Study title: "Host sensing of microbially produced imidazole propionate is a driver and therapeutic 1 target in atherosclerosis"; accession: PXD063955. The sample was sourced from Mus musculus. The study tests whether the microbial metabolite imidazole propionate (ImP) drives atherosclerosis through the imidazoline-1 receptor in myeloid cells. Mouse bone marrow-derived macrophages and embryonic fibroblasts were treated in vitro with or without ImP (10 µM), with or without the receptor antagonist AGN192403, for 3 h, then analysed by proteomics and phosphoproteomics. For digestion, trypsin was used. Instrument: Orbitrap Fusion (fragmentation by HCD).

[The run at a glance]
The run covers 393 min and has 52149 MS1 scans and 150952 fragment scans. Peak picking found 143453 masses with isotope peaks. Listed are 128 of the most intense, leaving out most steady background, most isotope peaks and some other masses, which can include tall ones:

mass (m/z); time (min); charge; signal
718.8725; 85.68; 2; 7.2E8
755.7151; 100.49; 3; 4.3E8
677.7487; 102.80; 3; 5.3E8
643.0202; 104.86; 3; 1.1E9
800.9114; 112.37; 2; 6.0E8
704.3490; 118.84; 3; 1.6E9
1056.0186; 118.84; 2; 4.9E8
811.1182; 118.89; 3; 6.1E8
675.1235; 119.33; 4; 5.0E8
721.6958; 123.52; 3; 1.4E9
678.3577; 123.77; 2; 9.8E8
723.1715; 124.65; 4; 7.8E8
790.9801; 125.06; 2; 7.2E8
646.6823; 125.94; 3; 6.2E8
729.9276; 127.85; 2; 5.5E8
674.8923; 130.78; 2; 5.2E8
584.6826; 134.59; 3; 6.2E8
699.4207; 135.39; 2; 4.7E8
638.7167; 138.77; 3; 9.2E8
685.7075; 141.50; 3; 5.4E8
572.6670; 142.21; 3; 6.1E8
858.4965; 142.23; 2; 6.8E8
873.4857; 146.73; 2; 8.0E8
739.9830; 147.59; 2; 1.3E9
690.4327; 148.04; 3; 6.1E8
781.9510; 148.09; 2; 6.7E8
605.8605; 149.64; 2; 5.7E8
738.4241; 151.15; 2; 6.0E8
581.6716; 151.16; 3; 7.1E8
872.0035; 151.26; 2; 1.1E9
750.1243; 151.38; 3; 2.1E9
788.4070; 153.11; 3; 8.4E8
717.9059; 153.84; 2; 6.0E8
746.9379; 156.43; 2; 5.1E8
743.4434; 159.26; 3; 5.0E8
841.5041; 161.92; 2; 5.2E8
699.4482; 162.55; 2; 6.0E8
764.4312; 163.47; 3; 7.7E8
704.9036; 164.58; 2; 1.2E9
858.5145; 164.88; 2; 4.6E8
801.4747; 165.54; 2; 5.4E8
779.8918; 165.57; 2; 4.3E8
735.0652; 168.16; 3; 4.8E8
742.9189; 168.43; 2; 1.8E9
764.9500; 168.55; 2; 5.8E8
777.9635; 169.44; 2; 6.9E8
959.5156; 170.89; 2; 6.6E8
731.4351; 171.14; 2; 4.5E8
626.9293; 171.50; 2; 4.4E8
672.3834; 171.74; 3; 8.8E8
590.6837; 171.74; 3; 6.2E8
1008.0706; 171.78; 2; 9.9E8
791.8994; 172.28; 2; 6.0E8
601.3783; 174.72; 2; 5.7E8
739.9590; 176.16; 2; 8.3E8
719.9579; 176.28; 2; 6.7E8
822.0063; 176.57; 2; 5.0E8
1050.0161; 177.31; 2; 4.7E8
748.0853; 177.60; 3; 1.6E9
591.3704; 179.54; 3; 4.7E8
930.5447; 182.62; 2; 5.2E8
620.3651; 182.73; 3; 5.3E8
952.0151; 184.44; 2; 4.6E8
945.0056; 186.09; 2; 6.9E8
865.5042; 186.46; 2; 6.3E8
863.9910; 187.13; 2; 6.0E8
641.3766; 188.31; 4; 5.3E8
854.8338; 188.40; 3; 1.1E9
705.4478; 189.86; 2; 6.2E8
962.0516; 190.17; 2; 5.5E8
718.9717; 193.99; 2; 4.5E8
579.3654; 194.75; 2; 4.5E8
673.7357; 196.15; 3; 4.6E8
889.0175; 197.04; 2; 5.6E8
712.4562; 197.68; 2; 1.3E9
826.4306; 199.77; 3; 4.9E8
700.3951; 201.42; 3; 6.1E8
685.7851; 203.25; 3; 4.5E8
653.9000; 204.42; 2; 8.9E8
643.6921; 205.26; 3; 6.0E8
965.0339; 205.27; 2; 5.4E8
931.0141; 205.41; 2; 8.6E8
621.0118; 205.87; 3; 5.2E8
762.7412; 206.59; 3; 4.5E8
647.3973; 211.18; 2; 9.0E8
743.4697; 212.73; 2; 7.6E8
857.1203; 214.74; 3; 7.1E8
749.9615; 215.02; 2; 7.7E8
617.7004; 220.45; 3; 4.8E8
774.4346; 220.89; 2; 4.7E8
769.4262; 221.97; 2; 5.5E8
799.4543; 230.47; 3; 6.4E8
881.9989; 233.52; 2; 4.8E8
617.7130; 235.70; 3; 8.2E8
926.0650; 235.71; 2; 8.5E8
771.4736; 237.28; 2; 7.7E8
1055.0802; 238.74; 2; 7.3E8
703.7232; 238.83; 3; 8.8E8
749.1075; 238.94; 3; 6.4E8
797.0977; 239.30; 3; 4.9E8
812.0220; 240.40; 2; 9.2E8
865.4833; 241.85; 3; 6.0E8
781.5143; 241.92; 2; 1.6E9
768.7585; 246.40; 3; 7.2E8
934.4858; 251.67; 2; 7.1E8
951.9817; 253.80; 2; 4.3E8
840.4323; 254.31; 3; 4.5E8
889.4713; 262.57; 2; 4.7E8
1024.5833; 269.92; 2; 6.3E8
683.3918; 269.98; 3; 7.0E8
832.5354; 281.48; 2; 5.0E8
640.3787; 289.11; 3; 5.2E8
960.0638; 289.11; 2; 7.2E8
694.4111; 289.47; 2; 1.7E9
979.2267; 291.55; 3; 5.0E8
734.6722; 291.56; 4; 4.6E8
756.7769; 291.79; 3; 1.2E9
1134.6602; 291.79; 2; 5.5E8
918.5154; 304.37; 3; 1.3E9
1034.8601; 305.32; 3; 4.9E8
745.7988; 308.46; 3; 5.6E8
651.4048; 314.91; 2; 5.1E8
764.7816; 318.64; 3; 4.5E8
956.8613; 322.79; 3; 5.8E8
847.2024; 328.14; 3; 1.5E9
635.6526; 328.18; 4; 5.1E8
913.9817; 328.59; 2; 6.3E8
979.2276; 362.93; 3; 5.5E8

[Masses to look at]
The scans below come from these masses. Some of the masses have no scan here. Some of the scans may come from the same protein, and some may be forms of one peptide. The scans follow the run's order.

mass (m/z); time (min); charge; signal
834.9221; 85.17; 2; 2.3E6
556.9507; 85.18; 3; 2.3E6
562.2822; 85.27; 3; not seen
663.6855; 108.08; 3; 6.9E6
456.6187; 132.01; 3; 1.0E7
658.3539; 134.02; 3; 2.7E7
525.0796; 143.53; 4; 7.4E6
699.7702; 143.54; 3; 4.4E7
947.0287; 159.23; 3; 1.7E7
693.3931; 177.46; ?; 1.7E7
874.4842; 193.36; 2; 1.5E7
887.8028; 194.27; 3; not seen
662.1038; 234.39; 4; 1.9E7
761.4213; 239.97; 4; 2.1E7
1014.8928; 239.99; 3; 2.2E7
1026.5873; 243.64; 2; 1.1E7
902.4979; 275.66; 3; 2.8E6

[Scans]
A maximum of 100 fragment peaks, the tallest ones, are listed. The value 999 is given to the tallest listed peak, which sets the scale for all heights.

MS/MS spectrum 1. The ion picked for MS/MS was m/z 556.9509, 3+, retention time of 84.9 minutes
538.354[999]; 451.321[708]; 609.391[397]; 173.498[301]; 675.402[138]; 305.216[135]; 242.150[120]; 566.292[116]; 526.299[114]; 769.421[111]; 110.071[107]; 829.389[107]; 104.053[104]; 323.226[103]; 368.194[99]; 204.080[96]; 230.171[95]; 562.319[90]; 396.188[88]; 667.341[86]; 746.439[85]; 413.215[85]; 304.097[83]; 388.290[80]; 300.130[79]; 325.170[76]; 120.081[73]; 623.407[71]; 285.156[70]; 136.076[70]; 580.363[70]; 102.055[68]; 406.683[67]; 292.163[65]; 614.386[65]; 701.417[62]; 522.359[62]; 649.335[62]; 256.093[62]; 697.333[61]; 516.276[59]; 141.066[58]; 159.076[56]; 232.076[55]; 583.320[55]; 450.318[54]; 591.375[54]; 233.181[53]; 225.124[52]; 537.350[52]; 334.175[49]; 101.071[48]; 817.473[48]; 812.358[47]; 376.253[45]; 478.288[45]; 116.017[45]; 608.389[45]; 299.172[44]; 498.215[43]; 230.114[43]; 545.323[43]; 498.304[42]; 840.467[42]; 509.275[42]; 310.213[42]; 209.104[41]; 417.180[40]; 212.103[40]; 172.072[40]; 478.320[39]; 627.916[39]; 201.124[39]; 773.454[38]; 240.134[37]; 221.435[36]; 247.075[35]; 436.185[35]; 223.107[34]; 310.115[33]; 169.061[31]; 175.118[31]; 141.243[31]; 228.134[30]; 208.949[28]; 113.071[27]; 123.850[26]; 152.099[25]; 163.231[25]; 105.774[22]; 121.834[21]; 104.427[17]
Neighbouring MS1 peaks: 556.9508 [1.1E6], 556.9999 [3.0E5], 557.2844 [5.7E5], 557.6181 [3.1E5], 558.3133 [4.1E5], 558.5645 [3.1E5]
Fragment matches: y1 (451.321); y2 (538.354); y3 (609.391); y4 (769.421); y5 (840.467); b2 (242.150); b3 (299.172); b4 (413.215); b5 (526.299); b6 (583.320); b8 (829.389); y3-H2O (591.375); b2-NH3 (225.124); b4-NH3 (396.188); b5-NH3 (509.275); b6-NH3 (566.292); b7-NH3 (697.333); b8-NH3 (812.358); a5 (498.304); internal AS-H2O (141.066); internal AS (159.076); internal GN (172.072); internal AC[Carbamidomethyl]-CO (204.080); internal NI (228.134); internal AC[Carbamidomethyl] (232.076); internal MD (247.075); internal GNI (285.156); internal QGN (300.130); internal GMD (304.097); internal IGMD (417.180); Imm-Q (101.071); Imm-M (104.053); tag ion (305.216)
Suggested sequence: LQGNIGMDAC[Carbamidomethyl]ASK[TMTpro], 99%
Source protein: AHNAK nucleoprotein (Ahnak, E9Q616)

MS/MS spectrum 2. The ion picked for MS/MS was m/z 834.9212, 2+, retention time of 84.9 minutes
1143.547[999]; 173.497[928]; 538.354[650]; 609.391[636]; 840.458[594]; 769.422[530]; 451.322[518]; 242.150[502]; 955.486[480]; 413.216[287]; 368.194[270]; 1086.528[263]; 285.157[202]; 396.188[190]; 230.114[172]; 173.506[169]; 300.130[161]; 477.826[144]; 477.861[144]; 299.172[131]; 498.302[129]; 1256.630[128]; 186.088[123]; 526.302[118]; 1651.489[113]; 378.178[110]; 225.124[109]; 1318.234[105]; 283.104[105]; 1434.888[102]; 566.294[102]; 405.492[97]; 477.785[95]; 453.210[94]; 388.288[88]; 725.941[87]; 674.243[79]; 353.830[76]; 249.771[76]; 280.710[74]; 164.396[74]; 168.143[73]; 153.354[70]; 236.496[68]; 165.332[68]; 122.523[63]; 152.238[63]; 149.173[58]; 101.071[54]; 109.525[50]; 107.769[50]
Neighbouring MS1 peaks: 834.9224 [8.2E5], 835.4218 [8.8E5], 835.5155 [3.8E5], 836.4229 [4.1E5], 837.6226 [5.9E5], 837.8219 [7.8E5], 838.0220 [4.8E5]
The same neutral mass as scan 1, at another charge and at about the same time. Shared peaks include that scan's b3, b4, b5, y1, y2, y3, y4 and y5.
Fragment matches: y1 (451.322); y2 (538.354); y3 (609.391); y4 (769.422); y5 (840.458); y6 (955.486); y7 (1086.528); y8 (1143.547); y9 (1256.630); b2 (242.150); b3 (299.172); b4 (413.216); b5 (526.302); b2-NH3 (225.124); b4-NH3 (396.188); b6-NH3 (566.294); a5 (498.302); internal QG (186.088); internal GNI (285.157); internal QGN (300.130); Imm-Q (101.071)
Suggested sequence: LQGNIGMDAC[Carbamidomethyl]ASK[TMTpro], 99%
Source protein: AHNAK nucleoprotein (Ahnak, E9Q616)

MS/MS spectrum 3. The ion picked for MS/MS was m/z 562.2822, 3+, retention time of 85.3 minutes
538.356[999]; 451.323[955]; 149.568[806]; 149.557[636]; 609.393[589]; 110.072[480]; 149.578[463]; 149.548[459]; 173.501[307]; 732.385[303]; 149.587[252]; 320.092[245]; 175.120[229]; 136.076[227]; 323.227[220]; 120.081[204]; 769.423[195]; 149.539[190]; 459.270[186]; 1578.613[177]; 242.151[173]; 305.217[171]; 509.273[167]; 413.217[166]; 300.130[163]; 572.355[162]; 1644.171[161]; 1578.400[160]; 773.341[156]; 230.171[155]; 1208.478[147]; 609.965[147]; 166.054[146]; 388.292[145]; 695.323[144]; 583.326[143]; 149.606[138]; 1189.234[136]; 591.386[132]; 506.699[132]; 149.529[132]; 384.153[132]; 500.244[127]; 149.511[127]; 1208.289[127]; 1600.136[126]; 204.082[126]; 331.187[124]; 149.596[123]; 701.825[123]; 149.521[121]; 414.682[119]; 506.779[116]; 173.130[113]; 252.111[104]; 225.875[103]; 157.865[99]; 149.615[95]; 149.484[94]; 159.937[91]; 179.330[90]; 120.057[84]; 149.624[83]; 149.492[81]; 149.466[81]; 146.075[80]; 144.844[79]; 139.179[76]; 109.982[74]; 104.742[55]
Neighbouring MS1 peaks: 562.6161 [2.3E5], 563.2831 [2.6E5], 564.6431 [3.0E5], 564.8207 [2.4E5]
Against scan 1, this peptide measures about 15.99 Da heavier. Shared peaks include that scan's b2, b4, b6, y1, y2, y3 and y4.
Fragment matches: y1 (451.323); y2 (538.356); y3 (609.393); y4 (769.423); b2 (242.151); b4 (413.217); b6 (583.326); y3-H2O (591.386); b5-NH3 (509.273); internal QGN (300.130); internal GM[Oxidation]D (320.092); tag ion (305.217)
Suggested sequence: LQGNIGM[Oxidation]DAC[Carbamidomethyl]ASK[TMTpro], 99%
Source protein: AHNAK nucleoprotein (Ahnak, E9Q616)

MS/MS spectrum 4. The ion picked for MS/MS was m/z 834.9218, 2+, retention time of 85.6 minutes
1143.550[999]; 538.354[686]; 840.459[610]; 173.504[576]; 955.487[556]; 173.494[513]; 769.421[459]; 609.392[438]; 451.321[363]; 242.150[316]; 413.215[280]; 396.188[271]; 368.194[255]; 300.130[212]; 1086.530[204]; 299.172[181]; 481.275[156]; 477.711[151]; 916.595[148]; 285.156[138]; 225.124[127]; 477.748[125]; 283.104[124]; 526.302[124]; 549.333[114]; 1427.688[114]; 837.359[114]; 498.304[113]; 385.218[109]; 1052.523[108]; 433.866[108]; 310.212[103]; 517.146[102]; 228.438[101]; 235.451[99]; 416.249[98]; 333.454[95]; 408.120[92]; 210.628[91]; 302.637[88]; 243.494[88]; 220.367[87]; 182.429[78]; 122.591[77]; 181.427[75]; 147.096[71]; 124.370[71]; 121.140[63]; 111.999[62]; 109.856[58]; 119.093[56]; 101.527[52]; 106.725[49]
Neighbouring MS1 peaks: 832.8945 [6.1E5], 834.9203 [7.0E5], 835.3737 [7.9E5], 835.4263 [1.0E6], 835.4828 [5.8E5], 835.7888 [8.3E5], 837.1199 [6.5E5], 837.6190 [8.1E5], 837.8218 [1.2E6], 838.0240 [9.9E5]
Same precursor as scan 2. Shared peaks include that scan's y1, y2, y3, y4, y5, y6, y7 and y8.
Fragment matches: y1 (451.321); y2 (538.354); y3 (609.392); y4 (769.421); y5 (840.459); y6 (955.487); y7 (1086.530); y8 (1143.550); y11 (1427.688); b2 (242.150); b3 (299.172); b4 (413.215); b5 (526.302); b2-NH3 (225.124); b4-NH3 (396.188); a4 (385.218); a5 (498.304); internal GNI (285.156); internal QGN (300.130)
Suggested sequence: LQGNIGMDAC[Carbamidomethyl]ASK[TMTpro], 99%
Source protein: AHNAK nucleoprotein (Ahnak, E9Q616)

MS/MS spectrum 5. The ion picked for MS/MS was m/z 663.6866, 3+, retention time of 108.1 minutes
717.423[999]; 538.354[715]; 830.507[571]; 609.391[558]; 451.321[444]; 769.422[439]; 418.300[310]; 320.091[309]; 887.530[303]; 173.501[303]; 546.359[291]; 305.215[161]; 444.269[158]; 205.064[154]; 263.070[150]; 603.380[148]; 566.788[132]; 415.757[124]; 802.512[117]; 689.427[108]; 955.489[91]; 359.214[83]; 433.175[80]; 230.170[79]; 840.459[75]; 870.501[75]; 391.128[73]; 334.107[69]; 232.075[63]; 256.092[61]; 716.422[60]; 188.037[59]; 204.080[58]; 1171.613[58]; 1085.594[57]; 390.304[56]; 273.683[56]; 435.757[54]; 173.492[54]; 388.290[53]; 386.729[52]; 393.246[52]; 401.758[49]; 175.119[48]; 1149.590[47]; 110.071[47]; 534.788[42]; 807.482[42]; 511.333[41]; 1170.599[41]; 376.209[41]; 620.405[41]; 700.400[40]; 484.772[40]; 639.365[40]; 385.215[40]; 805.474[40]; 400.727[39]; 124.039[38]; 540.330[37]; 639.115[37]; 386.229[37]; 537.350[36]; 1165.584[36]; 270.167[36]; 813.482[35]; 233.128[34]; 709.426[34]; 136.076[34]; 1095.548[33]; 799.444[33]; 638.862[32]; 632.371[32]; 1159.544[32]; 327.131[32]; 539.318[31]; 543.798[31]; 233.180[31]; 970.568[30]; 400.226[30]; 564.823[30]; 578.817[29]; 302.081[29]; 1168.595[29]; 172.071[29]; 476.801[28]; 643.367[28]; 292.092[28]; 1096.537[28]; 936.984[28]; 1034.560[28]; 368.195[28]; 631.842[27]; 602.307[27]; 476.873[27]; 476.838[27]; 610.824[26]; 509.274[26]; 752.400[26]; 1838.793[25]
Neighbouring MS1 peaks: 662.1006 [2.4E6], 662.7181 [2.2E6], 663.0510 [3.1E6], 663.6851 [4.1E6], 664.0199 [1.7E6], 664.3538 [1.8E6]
Relative to scan 3, this peptide measures about 304.21 Da heavier. Recurring here: scan 3's y1, y2, y3 and y4. Moved by the same mass: that scan's b2 to 546.359, b4 to 717.423, b6 to 887.530.
Fragment matches: y1 (451.321); y2 (538.354); y3 (609.391); y4 (769.422); y4(2+) (385.215); y5 (840.459); y6 (955.489); y8 (1159.544); b1 (418.300); b2 (546.359); b3 (603.380); b4 (717.423); b5 (830.507); b6 (887.530); b7 (1034.560); b8 (1149.590); y4-NH3 (752.400); y4-H2O(2+) (376.209); y8-CH4SO (1095.548); b4-NH3 (700.400); b5-NH3 (813.482); b6-NH3 (870.501); b7-CH4SO (970.568); b8-CH4SO (1085.594); a1 (390.304); a4 (689.427); a5 (802.512); internal GN (172.071); internal AC[Carbamidomethyl]-CO (204.080); internal GM[Oxidation] (205.064); internal AC[Carbamidomethyl] (232.075); internal M[Oxidation]D (263.070); internal GM[Oxidation]D (320.091); internal M[Oxidation]DA (334.107); internal GM[Oxidation]DA (391.128); internal IGM[Oxidation]D (433.175); tag ion (305.215)
Suggested sequence: [TMTpro]-LQGNIGM[Oxidation]DAC[Carbamidomethyl]ASK[TMTpro], 99%
Source protein: AHNAK nucleoprotein (Ahnak, E9Q616)

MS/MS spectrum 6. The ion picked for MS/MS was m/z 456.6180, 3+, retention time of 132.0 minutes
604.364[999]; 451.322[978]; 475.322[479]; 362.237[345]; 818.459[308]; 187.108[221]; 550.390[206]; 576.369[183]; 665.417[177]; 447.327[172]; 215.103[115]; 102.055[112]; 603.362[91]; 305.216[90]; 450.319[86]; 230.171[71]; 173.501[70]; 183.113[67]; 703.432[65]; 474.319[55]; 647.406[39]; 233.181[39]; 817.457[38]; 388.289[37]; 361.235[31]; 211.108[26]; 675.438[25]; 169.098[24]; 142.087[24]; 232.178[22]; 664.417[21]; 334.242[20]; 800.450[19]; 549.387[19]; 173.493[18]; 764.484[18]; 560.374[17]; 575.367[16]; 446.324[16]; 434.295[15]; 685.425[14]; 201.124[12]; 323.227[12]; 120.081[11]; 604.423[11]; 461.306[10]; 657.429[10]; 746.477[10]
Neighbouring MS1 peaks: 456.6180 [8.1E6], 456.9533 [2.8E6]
Fragment matches: y1 (451.322); y2 (550.390); y3 (665.417); y4 (764.484); b1 (362.237); b2 (475.322); b3 (604.364); b4 (703.432); b5 (818.459); y1-NH3 (434.295); y3-H2O (647.406); y4-H2O (746.477); b4-H2O (685.425); b5-H2O (800.450); a1 (334.242); a2 (447.327); a3 (576.369); a4 (675.438); internal VD-CO (187.108); internal VD (215.103); Imm-E (102.055); tag ion (305.216)
Suggested sequence: [TMTpro]-GLEVDVK[TMTpro], 99%
Source protein: AHNAK nucleoprotein (Ahnak, E9Q616)

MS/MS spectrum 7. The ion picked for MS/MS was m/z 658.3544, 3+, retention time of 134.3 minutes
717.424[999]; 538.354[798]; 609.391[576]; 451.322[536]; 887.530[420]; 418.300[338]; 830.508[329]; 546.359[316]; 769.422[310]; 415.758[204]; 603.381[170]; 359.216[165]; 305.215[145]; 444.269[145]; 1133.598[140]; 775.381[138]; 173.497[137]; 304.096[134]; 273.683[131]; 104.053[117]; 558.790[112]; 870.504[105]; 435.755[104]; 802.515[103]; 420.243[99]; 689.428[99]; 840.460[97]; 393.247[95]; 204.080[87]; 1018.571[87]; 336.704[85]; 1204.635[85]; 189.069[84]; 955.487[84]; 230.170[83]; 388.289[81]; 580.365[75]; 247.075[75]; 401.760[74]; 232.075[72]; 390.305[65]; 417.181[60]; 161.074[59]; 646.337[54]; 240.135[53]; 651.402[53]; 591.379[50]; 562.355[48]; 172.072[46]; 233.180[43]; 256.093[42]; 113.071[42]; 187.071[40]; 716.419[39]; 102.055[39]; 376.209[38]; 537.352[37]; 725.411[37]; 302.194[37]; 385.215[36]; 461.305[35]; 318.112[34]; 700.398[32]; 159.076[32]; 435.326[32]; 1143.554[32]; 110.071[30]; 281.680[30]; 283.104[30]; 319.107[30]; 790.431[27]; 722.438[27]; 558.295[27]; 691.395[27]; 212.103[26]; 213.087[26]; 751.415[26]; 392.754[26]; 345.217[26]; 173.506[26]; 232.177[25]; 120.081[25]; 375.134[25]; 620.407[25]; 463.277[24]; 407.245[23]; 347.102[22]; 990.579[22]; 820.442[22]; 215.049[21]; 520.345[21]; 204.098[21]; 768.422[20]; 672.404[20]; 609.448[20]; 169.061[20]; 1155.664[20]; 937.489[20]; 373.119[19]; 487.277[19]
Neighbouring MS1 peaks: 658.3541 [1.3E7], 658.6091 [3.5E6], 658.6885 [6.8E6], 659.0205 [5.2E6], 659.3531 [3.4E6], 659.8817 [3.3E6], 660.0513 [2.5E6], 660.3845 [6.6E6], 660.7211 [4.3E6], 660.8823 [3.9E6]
Against scan 1, the neutral mass is about 304.21 Da heavier. Recurring here: scan 1's y1, y2, y3, y4 and y5. Shifted by that mass: that scan's b2 to 546.359, b3 to 603.381, b4 to 717.424, b5 to 830.508, b6 to 887.530.
Fragment matches: y1 (451.322); y2 (538.354); y3 (609.391); y4 (769.422); y4(2+) (385.215); y5 (840.460); y6 (955.487); y8 (1143.554); b1 (418.300); b2 (546.359); b3 (603.381); b4 (717.424); b5 (830.508); b6 (887.530); b7 (1018.571); b8 (1133.598); b9 (1204.635); y2-H2O (520.345); y3-H2O (591.379); y4-H2O (751.415); y4-H2O(2+) (376.209); b4-NH3 (700.398); b6-NH3 (870.504); a1 (390.305); a4 (689.428); a5 (802.515); a7 (990.579); internal AS (159.076); internal GM-CO (161.074); internal GN (172.072); internal DA (187.071); internal GM (189.069); internal AC[Carbamidomethyl]-CO (204.080); internal AC[Carbamidomethyl] (232.075); internal MD (247.075); internal GMD (304.096); internal MDA (318.112); internal C[Carbamidomethyl]AS (319.107); internal DAC[Carbamidomethyl] (347.102); internal GMDA (375.134); internal IGMD (417.181); Imm-M (104.053); tag ion (305.215)
Suggested sequence: [TMTpro]-LQGNIGMDAC[Carbamidomethyl]ASK[TMTpro], 99%
Source protein: AHNAK nucleoprotein (Ahnak, E9Q616)

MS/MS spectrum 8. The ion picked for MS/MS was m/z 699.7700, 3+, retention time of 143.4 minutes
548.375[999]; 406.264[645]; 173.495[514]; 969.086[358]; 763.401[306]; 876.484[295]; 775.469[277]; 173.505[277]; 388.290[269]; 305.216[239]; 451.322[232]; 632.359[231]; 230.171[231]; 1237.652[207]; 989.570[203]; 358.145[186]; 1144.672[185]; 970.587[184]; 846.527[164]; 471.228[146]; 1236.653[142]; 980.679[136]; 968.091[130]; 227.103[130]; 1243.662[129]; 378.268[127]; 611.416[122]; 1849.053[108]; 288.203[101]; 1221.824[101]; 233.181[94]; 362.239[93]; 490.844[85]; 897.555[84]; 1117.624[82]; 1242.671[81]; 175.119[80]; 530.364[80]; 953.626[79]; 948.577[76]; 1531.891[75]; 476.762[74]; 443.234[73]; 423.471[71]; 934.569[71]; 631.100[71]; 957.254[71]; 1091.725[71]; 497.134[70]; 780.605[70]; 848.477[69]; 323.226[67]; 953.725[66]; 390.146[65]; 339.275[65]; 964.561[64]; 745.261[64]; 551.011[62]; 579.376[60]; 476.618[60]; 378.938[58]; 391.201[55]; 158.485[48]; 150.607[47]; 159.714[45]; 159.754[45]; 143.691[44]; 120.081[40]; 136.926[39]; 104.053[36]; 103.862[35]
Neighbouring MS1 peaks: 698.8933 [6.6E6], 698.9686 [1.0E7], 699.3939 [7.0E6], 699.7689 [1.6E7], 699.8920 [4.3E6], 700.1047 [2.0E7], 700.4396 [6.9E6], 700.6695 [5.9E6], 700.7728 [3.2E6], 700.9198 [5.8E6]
Fragment matches: y1 (451.322); y2 (548.375); y3 (980.679); y3(2+) (490.844); y5 (1221.824); y5(2+) (611.416); y9(2+) (846.527); b1 (406.264); b3 (632.359); b4 (763.401); b5 (876.484); b6 (989.570); b7 (1117.624); b8(2+) (775.469); y2-H2O (530.364); a1 (378.268); internal PE (227.103); internal PEM (358.145); internal PEMI (471.228); Imm-M (104.053); tag ion (305.216)
Suggested sequence: [TMTpro]-TPEMIIQK[TMTpro]PK[TMTpro], 99%
Source protein: AHNAK nucleoprotein (Ahnak, E9Q616)

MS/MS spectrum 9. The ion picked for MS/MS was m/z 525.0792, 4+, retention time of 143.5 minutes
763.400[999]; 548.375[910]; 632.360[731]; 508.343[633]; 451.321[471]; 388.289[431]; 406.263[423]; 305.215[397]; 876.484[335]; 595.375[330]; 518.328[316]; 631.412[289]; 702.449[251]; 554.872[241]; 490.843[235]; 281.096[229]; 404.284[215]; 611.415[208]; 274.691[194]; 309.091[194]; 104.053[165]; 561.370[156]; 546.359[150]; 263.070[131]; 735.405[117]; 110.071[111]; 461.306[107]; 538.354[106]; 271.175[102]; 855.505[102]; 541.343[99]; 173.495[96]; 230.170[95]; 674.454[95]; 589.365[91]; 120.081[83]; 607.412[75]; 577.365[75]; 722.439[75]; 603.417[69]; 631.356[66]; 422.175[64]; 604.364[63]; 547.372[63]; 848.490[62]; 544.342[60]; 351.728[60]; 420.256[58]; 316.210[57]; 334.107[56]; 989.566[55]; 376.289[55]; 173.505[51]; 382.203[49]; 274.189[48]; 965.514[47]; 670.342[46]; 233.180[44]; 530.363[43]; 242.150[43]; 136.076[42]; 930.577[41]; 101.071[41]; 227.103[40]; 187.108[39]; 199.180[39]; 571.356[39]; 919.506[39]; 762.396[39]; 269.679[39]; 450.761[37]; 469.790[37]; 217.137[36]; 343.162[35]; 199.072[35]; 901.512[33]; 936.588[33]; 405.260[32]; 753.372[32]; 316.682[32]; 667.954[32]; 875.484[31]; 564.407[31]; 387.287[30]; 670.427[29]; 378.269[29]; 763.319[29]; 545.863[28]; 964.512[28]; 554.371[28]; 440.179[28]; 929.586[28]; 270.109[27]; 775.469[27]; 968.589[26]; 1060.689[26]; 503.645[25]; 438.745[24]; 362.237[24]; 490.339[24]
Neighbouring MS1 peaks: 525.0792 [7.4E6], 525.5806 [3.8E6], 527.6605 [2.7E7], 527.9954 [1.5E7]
Same neutral mass as scan 8, in a different charge state and at about the same time. The peaks in common include scan 8's b4, b5, b6, b8(2+), y1, y2, y3(2+) and y5(2+).
Fragment matches: y1 (451.321); y2 (548.375); y2(2+) (274.691); y3(2+) (490.843); y4(2+) (554.872); y5(2+) (611.415); y6(2+) (667.954); b1 (406.263); b3 (632.360); b4 (763.400); b5 (876.484); b6 (989.566); b8(2+) (775.469); y2-H2O (530.363); y4-NH3(2+) (546.359); a1 (378.269); a3 (604.364); a4 (735.405); a5 (848.490); internal PE (227.103); internal IQ (242.150); internal QK[TMTpro] (561.370); internal IQK[TMTpro] (674.454); Imm-Q (101.071); Imm-M (104.053); tag ion (305.215)
Suggested sequence: [TMTpro]-TPEMIIQK[TMTpro]PK[TMTpro], 99%
Source protein: AHNAK nucleoprotein (Ahnak, E9Q616)
Probable second peptide in the scan: [TMTpro]-VNLAM[Oxidation]DVGK[TMTpro] (3+, m/z 524.31): y2 (508.343); b2 (518.328); y3 (607.412); b3 (631.412); b4 (702.449); y4 (722.439); b6 (964.512)

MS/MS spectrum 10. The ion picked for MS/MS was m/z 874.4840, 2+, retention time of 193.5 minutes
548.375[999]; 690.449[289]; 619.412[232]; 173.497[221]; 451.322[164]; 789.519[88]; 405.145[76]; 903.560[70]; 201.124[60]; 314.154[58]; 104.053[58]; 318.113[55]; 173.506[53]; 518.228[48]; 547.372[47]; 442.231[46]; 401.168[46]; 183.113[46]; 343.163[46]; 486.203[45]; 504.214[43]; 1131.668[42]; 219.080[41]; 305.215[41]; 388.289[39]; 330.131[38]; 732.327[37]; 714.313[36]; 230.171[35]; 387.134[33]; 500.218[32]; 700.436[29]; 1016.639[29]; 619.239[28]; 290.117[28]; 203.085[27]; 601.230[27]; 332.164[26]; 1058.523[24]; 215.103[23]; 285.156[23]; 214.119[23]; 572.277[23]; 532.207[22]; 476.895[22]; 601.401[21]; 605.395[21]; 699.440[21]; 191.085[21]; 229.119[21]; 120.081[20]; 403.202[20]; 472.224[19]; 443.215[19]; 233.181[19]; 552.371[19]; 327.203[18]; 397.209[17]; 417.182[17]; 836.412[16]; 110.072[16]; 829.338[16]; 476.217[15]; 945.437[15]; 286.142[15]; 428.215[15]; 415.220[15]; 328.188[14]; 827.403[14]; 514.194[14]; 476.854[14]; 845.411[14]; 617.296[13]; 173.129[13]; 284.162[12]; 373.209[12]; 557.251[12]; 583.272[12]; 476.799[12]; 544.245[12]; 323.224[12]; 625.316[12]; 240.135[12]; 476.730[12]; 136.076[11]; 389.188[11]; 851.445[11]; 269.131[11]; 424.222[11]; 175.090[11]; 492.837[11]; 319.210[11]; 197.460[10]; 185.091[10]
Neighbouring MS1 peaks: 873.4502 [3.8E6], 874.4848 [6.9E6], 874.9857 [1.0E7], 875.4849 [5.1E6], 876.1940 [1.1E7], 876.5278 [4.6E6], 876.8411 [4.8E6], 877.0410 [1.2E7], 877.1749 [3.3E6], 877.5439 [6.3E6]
Fragment matches: y1 (451.322); y2 (548.375); y3 (619.412); y4 (690.449); y5 (789.519); y6 (903.560); y7 (1016.639); y8 (1131.668); b2 (201.124); b3 (332.164); b4 (403.202); b5 (518.228); b6 (617.296); b7 (732.327); b8 (845.411); b10 (1058.523); y3-H2O (601.401); b2-H2O (183.113); b3-H2O (314.154); b5-H2O (500.218); b7-H2O (714.313); b8-H2O (827.403); a2 (173.129); internal MA-CO (175.090); internal SM-CO (191.085); internal MA (203.085); internal NV (214.119); internal DV (215.103); internal SM (219.080); internal DL (229.119); internal AAP (240.135); internal NVA (285.156); internal ADV (286.142); internal SMA (290.117); internal MAD (318.113); internal LNV (327.203); internal VDL (328.188); internal DVD (330.131); internal DLN (343.163); internal ADVD (401.168); internal SMAD (405.145); internal MADV (417.182); internal VDLN (442.231); internal DVDL (443.215); Imm-M (104.053); tag ion (305.215)
Suggested sequence: ISMADVDLNVAAPK[TMTpro], 99%
Source protein: AHNAK nucleoprotein (Ahnak, E9Q616)

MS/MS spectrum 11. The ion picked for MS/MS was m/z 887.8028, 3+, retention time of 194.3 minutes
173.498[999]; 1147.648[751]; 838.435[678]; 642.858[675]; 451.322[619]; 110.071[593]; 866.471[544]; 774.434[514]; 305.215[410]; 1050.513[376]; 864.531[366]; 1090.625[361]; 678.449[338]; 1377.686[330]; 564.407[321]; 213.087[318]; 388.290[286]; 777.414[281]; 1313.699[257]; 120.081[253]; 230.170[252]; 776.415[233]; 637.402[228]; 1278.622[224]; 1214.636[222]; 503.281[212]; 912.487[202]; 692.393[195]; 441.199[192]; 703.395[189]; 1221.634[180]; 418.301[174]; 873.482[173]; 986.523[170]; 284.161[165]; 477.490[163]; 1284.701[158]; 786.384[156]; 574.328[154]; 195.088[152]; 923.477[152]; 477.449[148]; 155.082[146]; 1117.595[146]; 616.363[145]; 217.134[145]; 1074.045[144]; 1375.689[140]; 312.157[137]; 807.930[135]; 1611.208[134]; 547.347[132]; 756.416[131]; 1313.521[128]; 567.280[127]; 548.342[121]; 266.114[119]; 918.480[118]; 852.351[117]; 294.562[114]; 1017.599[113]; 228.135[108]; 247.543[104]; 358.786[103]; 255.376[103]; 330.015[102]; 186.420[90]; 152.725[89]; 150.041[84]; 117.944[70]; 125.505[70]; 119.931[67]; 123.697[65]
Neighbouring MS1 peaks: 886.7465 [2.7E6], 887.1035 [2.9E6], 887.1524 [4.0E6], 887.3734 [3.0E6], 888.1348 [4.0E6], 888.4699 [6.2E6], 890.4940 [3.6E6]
Fragment matches: y1 (451.322); y2 (564.407); y3 (678.449); y4 (864.531); y6 (1090.625); y7 (1147.648); y7(2+) (574.328); y8 (1284.701); y8(2+) (642.858); y9(2+) (692.393); y13(2+) (912.487); b2 (567.280); b5 (838.435); b7 (1050.513); b9 (1278.622); b10 (1377.686); b12(2+) (786.384); b2-CH4SO (503.281); b3-CH4SO (616.363); b4-CH4SO (703.395); b5-CH4SO (774.434); b10-CH4SO (1313.699); precursor-CH4SO(3+) (866.471); internal PDV (312.157); internal PDVE (441.199); Imm-H (110.071); tag ion (305.215)
Suggested sequence: [TMTpro]-M[Oxidation]DISAPDVEVHGPEWNLK[TMTpro], 99%
Source protein: AHNAK nucleoprotein (Ahnak, E9Q616)

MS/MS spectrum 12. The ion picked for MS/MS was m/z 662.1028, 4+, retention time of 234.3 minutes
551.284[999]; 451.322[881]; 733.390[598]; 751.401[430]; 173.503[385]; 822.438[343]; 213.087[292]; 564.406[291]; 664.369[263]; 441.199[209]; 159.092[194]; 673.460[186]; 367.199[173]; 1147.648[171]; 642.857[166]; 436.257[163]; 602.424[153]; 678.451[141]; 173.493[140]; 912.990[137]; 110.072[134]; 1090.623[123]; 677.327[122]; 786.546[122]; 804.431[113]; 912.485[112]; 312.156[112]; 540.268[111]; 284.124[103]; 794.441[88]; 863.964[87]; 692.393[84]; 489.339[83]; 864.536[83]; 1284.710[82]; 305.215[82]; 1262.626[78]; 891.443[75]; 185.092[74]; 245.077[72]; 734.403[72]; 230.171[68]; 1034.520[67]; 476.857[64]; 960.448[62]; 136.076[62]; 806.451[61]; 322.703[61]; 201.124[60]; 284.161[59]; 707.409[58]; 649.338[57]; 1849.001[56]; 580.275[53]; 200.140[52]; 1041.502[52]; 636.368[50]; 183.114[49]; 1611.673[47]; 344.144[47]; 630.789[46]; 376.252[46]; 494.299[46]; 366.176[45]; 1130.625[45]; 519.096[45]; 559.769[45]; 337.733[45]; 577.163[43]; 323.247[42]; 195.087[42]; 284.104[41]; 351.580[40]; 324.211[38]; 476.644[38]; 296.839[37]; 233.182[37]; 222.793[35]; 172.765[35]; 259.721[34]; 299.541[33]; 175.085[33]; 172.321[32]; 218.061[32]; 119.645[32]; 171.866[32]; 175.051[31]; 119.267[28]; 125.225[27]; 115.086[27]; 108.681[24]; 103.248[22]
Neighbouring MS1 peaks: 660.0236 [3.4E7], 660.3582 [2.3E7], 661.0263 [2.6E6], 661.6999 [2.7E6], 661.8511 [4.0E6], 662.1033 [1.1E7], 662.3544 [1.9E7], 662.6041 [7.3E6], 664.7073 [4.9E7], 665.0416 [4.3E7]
Against scan 11, this peptide measures about 16.00 Da lighter. Recurring here: scan 11's y3, y4, y6, y7, y8, y8(2+), y9(2+) and y13(2+). Moved by the same mass: that scan's b2 to 551.284, b5 to 822.438, b7 to 1034.520, b9 to 1262.626.
Fragment matches: y1 (451.322); y2 (564.406); y3 (678.451); y4 (864.536); y6 (1090.623); y7 (1147.648); y8 (1284.710); y8(2+) (642.857); y9(2+) (692.393); y11(2+) (806.451); y12(2+) (863.964); y13(2+) (912.485); b1 (436.257); b2 (551.284); b3 (664.369); b4 (751.401); b5 (822.438); b7 (1034.520); b9 (1262.626); b14(2+) (891.443); b16(2+) (1041.502); y7-NH3 (1130.625); b4-H2O (733.390); b5-H2O (804.431); a3 (636.368); a5 (794.441); internal IS-H2O (183.114); internal PD-CO (185.092); internal HG (195.087); internal IS (201.124); internal PD (213.087); internal APD (284.124); internal PDV (312.156); internal DVE (344.144); internal EVH (366.176); internal PDVE (441.199); internal PDVEV (540.268); internal PDVEVH (677.327); Imm-H (110.072); Imm-W (159.092); tag ion (305.215); y13(2+) isotope (912.990)
Suggested sequence: [TMTpro]-MDISAPDVEVHGPEWNLK[TMTpro], 99%
Source protein: AHNAK nucleoprotein (Ahnak, E9Q616)

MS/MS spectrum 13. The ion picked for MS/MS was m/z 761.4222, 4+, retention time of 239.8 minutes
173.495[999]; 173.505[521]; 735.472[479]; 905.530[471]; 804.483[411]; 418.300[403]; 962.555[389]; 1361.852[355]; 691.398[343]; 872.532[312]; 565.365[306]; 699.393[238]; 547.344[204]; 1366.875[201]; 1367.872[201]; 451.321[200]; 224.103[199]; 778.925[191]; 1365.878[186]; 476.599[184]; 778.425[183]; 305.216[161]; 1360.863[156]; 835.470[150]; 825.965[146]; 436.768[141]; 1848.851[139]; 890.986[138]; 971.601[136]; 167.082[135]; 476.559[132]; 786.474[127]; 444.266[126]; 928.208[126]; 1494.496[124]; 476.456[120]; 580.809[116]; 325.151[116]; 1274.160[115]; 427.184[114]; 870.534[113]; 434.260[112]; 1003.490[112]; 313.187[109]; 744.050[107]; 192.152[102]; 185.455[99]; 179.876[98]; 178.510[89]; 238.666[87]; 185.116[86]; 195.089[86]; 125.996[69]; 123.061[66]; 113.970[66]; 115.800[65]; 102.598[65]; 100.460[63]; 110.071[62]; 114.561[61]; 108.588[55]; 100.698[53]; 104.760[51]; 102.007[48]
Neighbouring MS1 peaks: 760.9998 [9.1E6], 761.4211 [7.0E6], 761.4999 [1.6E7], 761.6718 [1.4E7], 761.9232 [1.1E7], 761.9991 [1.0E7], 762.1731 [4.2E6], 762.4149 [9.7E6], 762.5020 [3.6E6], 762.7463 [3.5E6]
Fragment matches: y1 (451.321); y3 (565.365); y5 (735.472); y6 (872.532); y6(2+) (436.768); y7 (971.601); y11(2+) (699.393); y13(2+) (778.425); b1 (418.300); b2 (547.344); b4 (691.398); b5 (804.483); b6 (905.530); b7 (962.555); y14-H2O(2+) (825.965); y15-NH3(2+) (890.986); b5-H2O (786.474); internal HG (195.089); internal PDVD (427.184); Imm-H (110.071); tag ion (305.216); y13(2+) isotope (778.925)
Suggested sequence: [TMTpro]-IEGSITGPSVEIGTPDVDVHGLGGK[TMTpro], 99%
Source protein: AHNAK nucleoprotein (Ahnak, E9Q616)

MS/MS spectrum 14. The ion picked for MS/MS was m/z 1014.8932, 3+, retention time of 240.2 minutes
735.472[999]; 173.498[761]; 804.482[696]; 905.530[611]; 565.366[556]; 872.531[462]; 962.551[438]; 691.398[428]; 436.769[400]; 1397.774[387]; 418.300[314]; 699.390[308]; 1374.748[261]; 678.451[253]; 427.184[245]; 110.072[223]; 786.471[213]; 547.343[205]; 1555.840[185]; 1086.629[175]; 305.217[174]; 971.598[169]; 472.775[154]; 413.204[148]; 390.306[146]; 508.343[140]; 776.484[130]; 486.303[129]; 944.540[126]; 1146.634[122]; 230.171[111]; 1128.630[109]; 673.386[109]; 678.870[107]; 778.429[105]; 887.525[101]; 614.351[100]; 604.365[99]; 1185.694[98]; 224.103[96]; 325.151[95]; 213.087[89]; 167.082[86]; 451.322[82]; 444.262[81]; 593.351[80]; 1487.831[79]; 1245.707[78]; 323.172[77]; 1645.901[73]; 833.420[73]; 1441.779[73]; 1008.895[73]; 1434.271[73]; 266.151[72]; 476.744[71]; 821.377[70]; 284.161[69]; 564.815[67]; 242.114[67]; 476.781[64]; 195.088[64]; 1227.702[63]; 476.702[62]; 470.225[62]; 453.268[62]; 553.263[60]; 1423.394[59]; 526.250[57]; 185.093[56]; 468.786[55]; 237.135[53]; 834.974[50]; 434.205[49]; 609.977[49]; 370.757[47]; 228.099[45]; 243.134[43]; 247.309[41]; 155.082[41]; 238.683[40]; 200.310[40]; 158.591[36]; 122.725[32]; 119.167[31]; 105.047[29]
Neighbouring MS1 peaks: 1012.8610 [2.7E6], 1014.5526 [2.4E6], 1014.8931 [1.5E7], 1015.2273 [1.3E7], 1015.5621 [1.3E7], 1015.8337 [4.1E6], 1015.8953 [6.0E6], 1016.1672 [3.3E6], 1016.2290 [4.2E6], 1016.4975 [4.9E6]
Same neutral mass as scan 13, in a different charge state and at about the same time. Shared peaks include that scan's y1, y3, y5, y6, y6(2+), y7, y11(2+) and y13(2+).
Fragment matches: y1 (451.322); y2 (508.343); y3 (565.366); y4 (678.451); y5 (735.472); y6 (872.531); y6(2+) (436.769); y7 (971.598); y7(2+) (486.303); y8 (1086.629); y9 (1185.694); y9(2+) (593.351); y11 (1397.774); y11(2+) (699.390); y13 (1555.840); y13(2+) (778.429); y14(2+) (834.974); b1 (418.300); b2 (547.343); b3 (604.365); b4 (691.398); b5 (804.482); b6 (905.530); b7 (962.551); b9 (1146.634); b10 (1245.707); b11 (1374.748); b12 (1487.831); b14 (1645.901); b4-H2O (673.386); b5-H2O (786.471); b6-H2O (887.525); b7-H2O (944.540); b9-H2O (1128.630); b10-H2O (1227.702); a1 (390.306); a5 (776.484); precursor-H2O(3+) (1008.895); internal GP (155.082); internal PS-H2O (167.082); internal PS (185.093); internal HG (195.088); internal PD (213.087); internal GPS-H2O (224.103); internal VH (237.135); internal GPS (242.114); internal EI (243.134); internal PSV-H2O (266.151); internal PSV (284.161); internal PSVE (413.204); internal PDVD (427.184); internal PDVDV (526.250); Imm-H (110.072); tag ion (305.217)
Suggested sequence: [TMTpro]-IEGSITGPSVEIGTPDVDVHGLGGK[TMTpro], 99%
Source protein: AHNAK nucleoprotein (Ahnak, E9Q616)

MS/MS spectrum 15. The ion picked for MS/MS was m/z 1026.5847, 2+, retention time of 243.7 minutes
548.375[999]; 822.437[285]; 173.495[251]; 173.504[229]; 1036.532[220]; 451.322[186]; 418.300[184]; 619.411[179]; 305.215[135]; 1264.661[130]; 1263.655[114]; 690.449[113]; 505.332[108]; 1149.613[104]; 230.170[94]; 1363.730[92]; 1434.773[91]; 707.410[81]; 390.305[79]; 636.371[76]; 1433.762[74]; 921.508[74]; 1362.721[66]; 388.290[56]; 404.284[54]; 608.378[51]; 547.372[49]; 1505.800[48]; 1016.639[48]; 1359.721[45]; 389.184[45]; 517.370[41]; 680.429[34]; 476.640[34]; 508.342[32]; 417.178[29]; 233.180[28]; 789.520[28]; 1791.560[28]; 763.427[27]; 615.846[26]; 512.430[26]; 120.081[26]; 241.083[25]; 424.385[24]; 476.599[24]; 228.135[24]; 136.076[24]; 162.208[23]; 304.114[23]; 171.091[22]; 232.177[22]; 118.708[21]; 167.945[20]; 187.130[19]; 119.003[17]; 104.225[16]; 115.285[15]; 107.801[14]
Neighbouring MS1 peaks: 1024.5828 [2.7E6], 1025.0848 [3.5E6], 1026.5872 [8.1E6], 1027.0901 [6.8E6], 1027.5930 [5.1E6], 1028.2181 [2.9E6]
Relative to scan 10, this peptide measures about 304.20 Da heavier. Shared peaks include scan 10's y1, y2, y3, y4, y5 and y7. Moved by the same mass: scan 10's b2 to 505.332, b3 to 636.371, b4 to 707.410, b5 to 822.437, b6 to 921.508.
Fragment matches: y1 (451.322); y2 (548.375); y3 (619.411); y4 (690.449); y5 (789.520); y7 (1016.639); b1 (418.300); b2 (505.332); b3 (636.371); b4 (707.410); b5 (822.437); b6 (921.508); b7 (1036.532); b8 (1149.613); b9 (1263.655); b10 (1362.721); b11 (1433.762); a1 (390.305); a3 (608.378); internal LN (228.135); internal MADV (417.178); tag ion (305.215); b9 isotope (1264.661); b10 isotope (1363.730); b11 isotope (1434.773)
Suggested sequence: [TMTpro]-ISMADVDLNVAAPK[TMTpro], 99%
Source protein: AHNAK nucleoprotein (Ahnak, E9Q616)

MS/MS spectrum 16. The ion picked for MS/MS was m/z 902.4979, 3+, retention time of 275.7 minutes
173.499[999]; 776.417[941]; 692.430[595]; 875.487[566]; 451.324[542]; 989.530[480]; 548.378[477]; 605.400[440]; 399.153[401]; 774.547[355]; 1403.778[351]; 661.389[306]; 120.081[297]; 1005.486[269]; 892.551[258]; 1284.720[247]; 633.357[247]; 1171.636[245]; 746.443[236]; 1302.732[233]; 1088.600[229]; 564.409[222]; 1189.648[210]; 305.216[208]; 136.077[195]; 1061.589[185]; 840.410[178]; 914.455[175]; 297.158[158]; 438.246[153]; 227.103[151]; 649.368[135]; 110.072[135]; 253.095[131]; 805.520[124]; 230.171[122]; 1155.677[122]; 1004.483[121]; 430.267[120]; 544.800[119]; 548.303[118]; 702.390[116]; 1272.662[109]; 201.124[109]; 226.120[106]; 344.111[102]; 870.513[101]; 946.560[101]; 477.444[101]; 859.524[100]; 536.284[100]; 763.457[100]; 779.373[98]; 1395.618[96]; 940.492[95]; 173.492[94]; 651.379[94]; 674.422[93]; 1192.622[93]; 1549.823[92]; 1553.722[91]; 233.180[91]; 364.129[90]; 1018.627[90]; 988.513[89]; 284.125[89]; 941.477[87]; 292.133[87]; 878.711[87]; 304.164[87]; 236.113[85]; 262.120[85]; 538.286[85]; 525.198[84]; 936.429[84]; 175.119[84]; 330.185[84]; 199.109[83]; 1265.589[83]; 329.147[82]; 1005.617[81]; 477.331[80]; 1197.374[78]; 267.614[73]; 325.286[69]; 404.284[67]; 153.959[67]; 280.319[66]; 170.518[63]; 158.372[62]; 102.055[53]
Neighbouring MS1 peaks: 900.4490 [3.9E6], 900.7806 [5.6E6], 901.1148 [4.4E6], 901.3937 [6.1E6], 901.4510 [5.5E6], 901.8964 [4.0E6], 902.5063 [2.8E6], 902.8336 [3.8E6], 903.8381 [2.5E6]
Fragment matches: y1 (451.324); y2 (548.378); y3 (605.400); y4 (692.430); y5 (805.520); y6 (892.551); y11 (1403.778); y11(2+) (702.390); b3 (548.303); b4 (661.389); b5 (776.417); b6 (875.487); b7 (989.530); b8 (1088.600); b9 (1189.648); b10 (1302.732); y4-H2O (674.422); b9-H2O (1171.636); b10-H2O (1284.720); internal PE-CO (199.109); internal VT (201.124); internal PE (227.103); internal PEG (284.125); internal DVN (329.147); internal PEGD (399.153); Imm-E (102.055); tag ion (305.216)
Suggested sequence: [TMTpro]-GEGLDVNVTLPEGDISISGPK[TMTpro], 99%
Source protein: AHNAK nucleoprotein (Ahnak, E9Q616)

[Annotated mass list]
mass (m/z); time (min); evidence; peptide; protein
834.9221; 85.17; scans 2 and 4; LQGNIGMDAC[Carbamidomethyl]ASK[TMTpro]; Ahnak
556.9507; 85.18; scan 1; LQGNIGMDAC[Carbamidomethyl]ASK[TMTpro]; Ahnak
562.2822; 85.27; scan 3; LQGNIGM[Oxidation]DAC[Carbamidomethyl]ASK[TMTpro]; Ahnak
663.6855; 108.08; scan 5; [TMTpro]-LQGNIGM[Oxidation]DAC[Carbamidomethyl]ASK[TMTpro]; Ahnak
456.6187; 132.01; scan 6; [TMTpro]-GLEVDVK[TMTpro]; Ahnak
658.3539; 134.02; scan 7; [TMTpro]-LQGNIGMDAC[Carbamidomethyl]ASK[TMTpro]; Ahnak
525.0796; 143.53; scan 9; [TMTpro]-TPEMIIQK[TMTpro]PK[TMTpro]; Ahnak
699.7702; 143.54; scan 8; [TMTpro]-TPEMIIQK[TMTpro]PK[TMTpro]; Ahnak
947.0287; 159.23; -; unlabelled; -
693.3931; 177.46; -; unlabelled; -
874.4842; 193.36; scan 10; ISMADVDLNVAAPK[TMTpro]; Ahnak
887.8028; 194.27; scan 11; [TMTpro]-M[Oxidation]DISAPDVEVHGPEWNLK[TMTpro]; Ahnak
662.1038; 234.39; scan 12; [TMTpro]-MDISAPDVEVHGPEWNLK[TMTpro]; Ahnak
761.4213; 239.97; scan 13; [TMTpro]-IEGSITGPSVEIGTPDVDVHGLGGK[TMTpro]; Ahnak
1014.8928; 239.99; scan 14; [TMTpro]-IEGSITGPSVEIGTPDVDVHGLGGK[TMTpro]; Ahnak
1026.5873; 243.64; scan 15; [TMTpro]-ISMADVDLNVAAPK[TMTpro]; Ahnak
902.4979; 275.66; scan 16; [TMTpro]-GEGLDVNVTLPEGDISISGPK[TMTpro]; Ahnak

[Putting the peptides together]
- Scans 1, 2, 3, 4, 5, 6, 7, 8, 9, 10, 11, 12, 13, 14, 15 and 16: 7 peptides of AHNAK nucleoprotein (Ahnak, E9Q616). These scans cover residues 397-434, 496-505, 575-588, 606-612, 616-633 and 644-664 of its 5656 residues.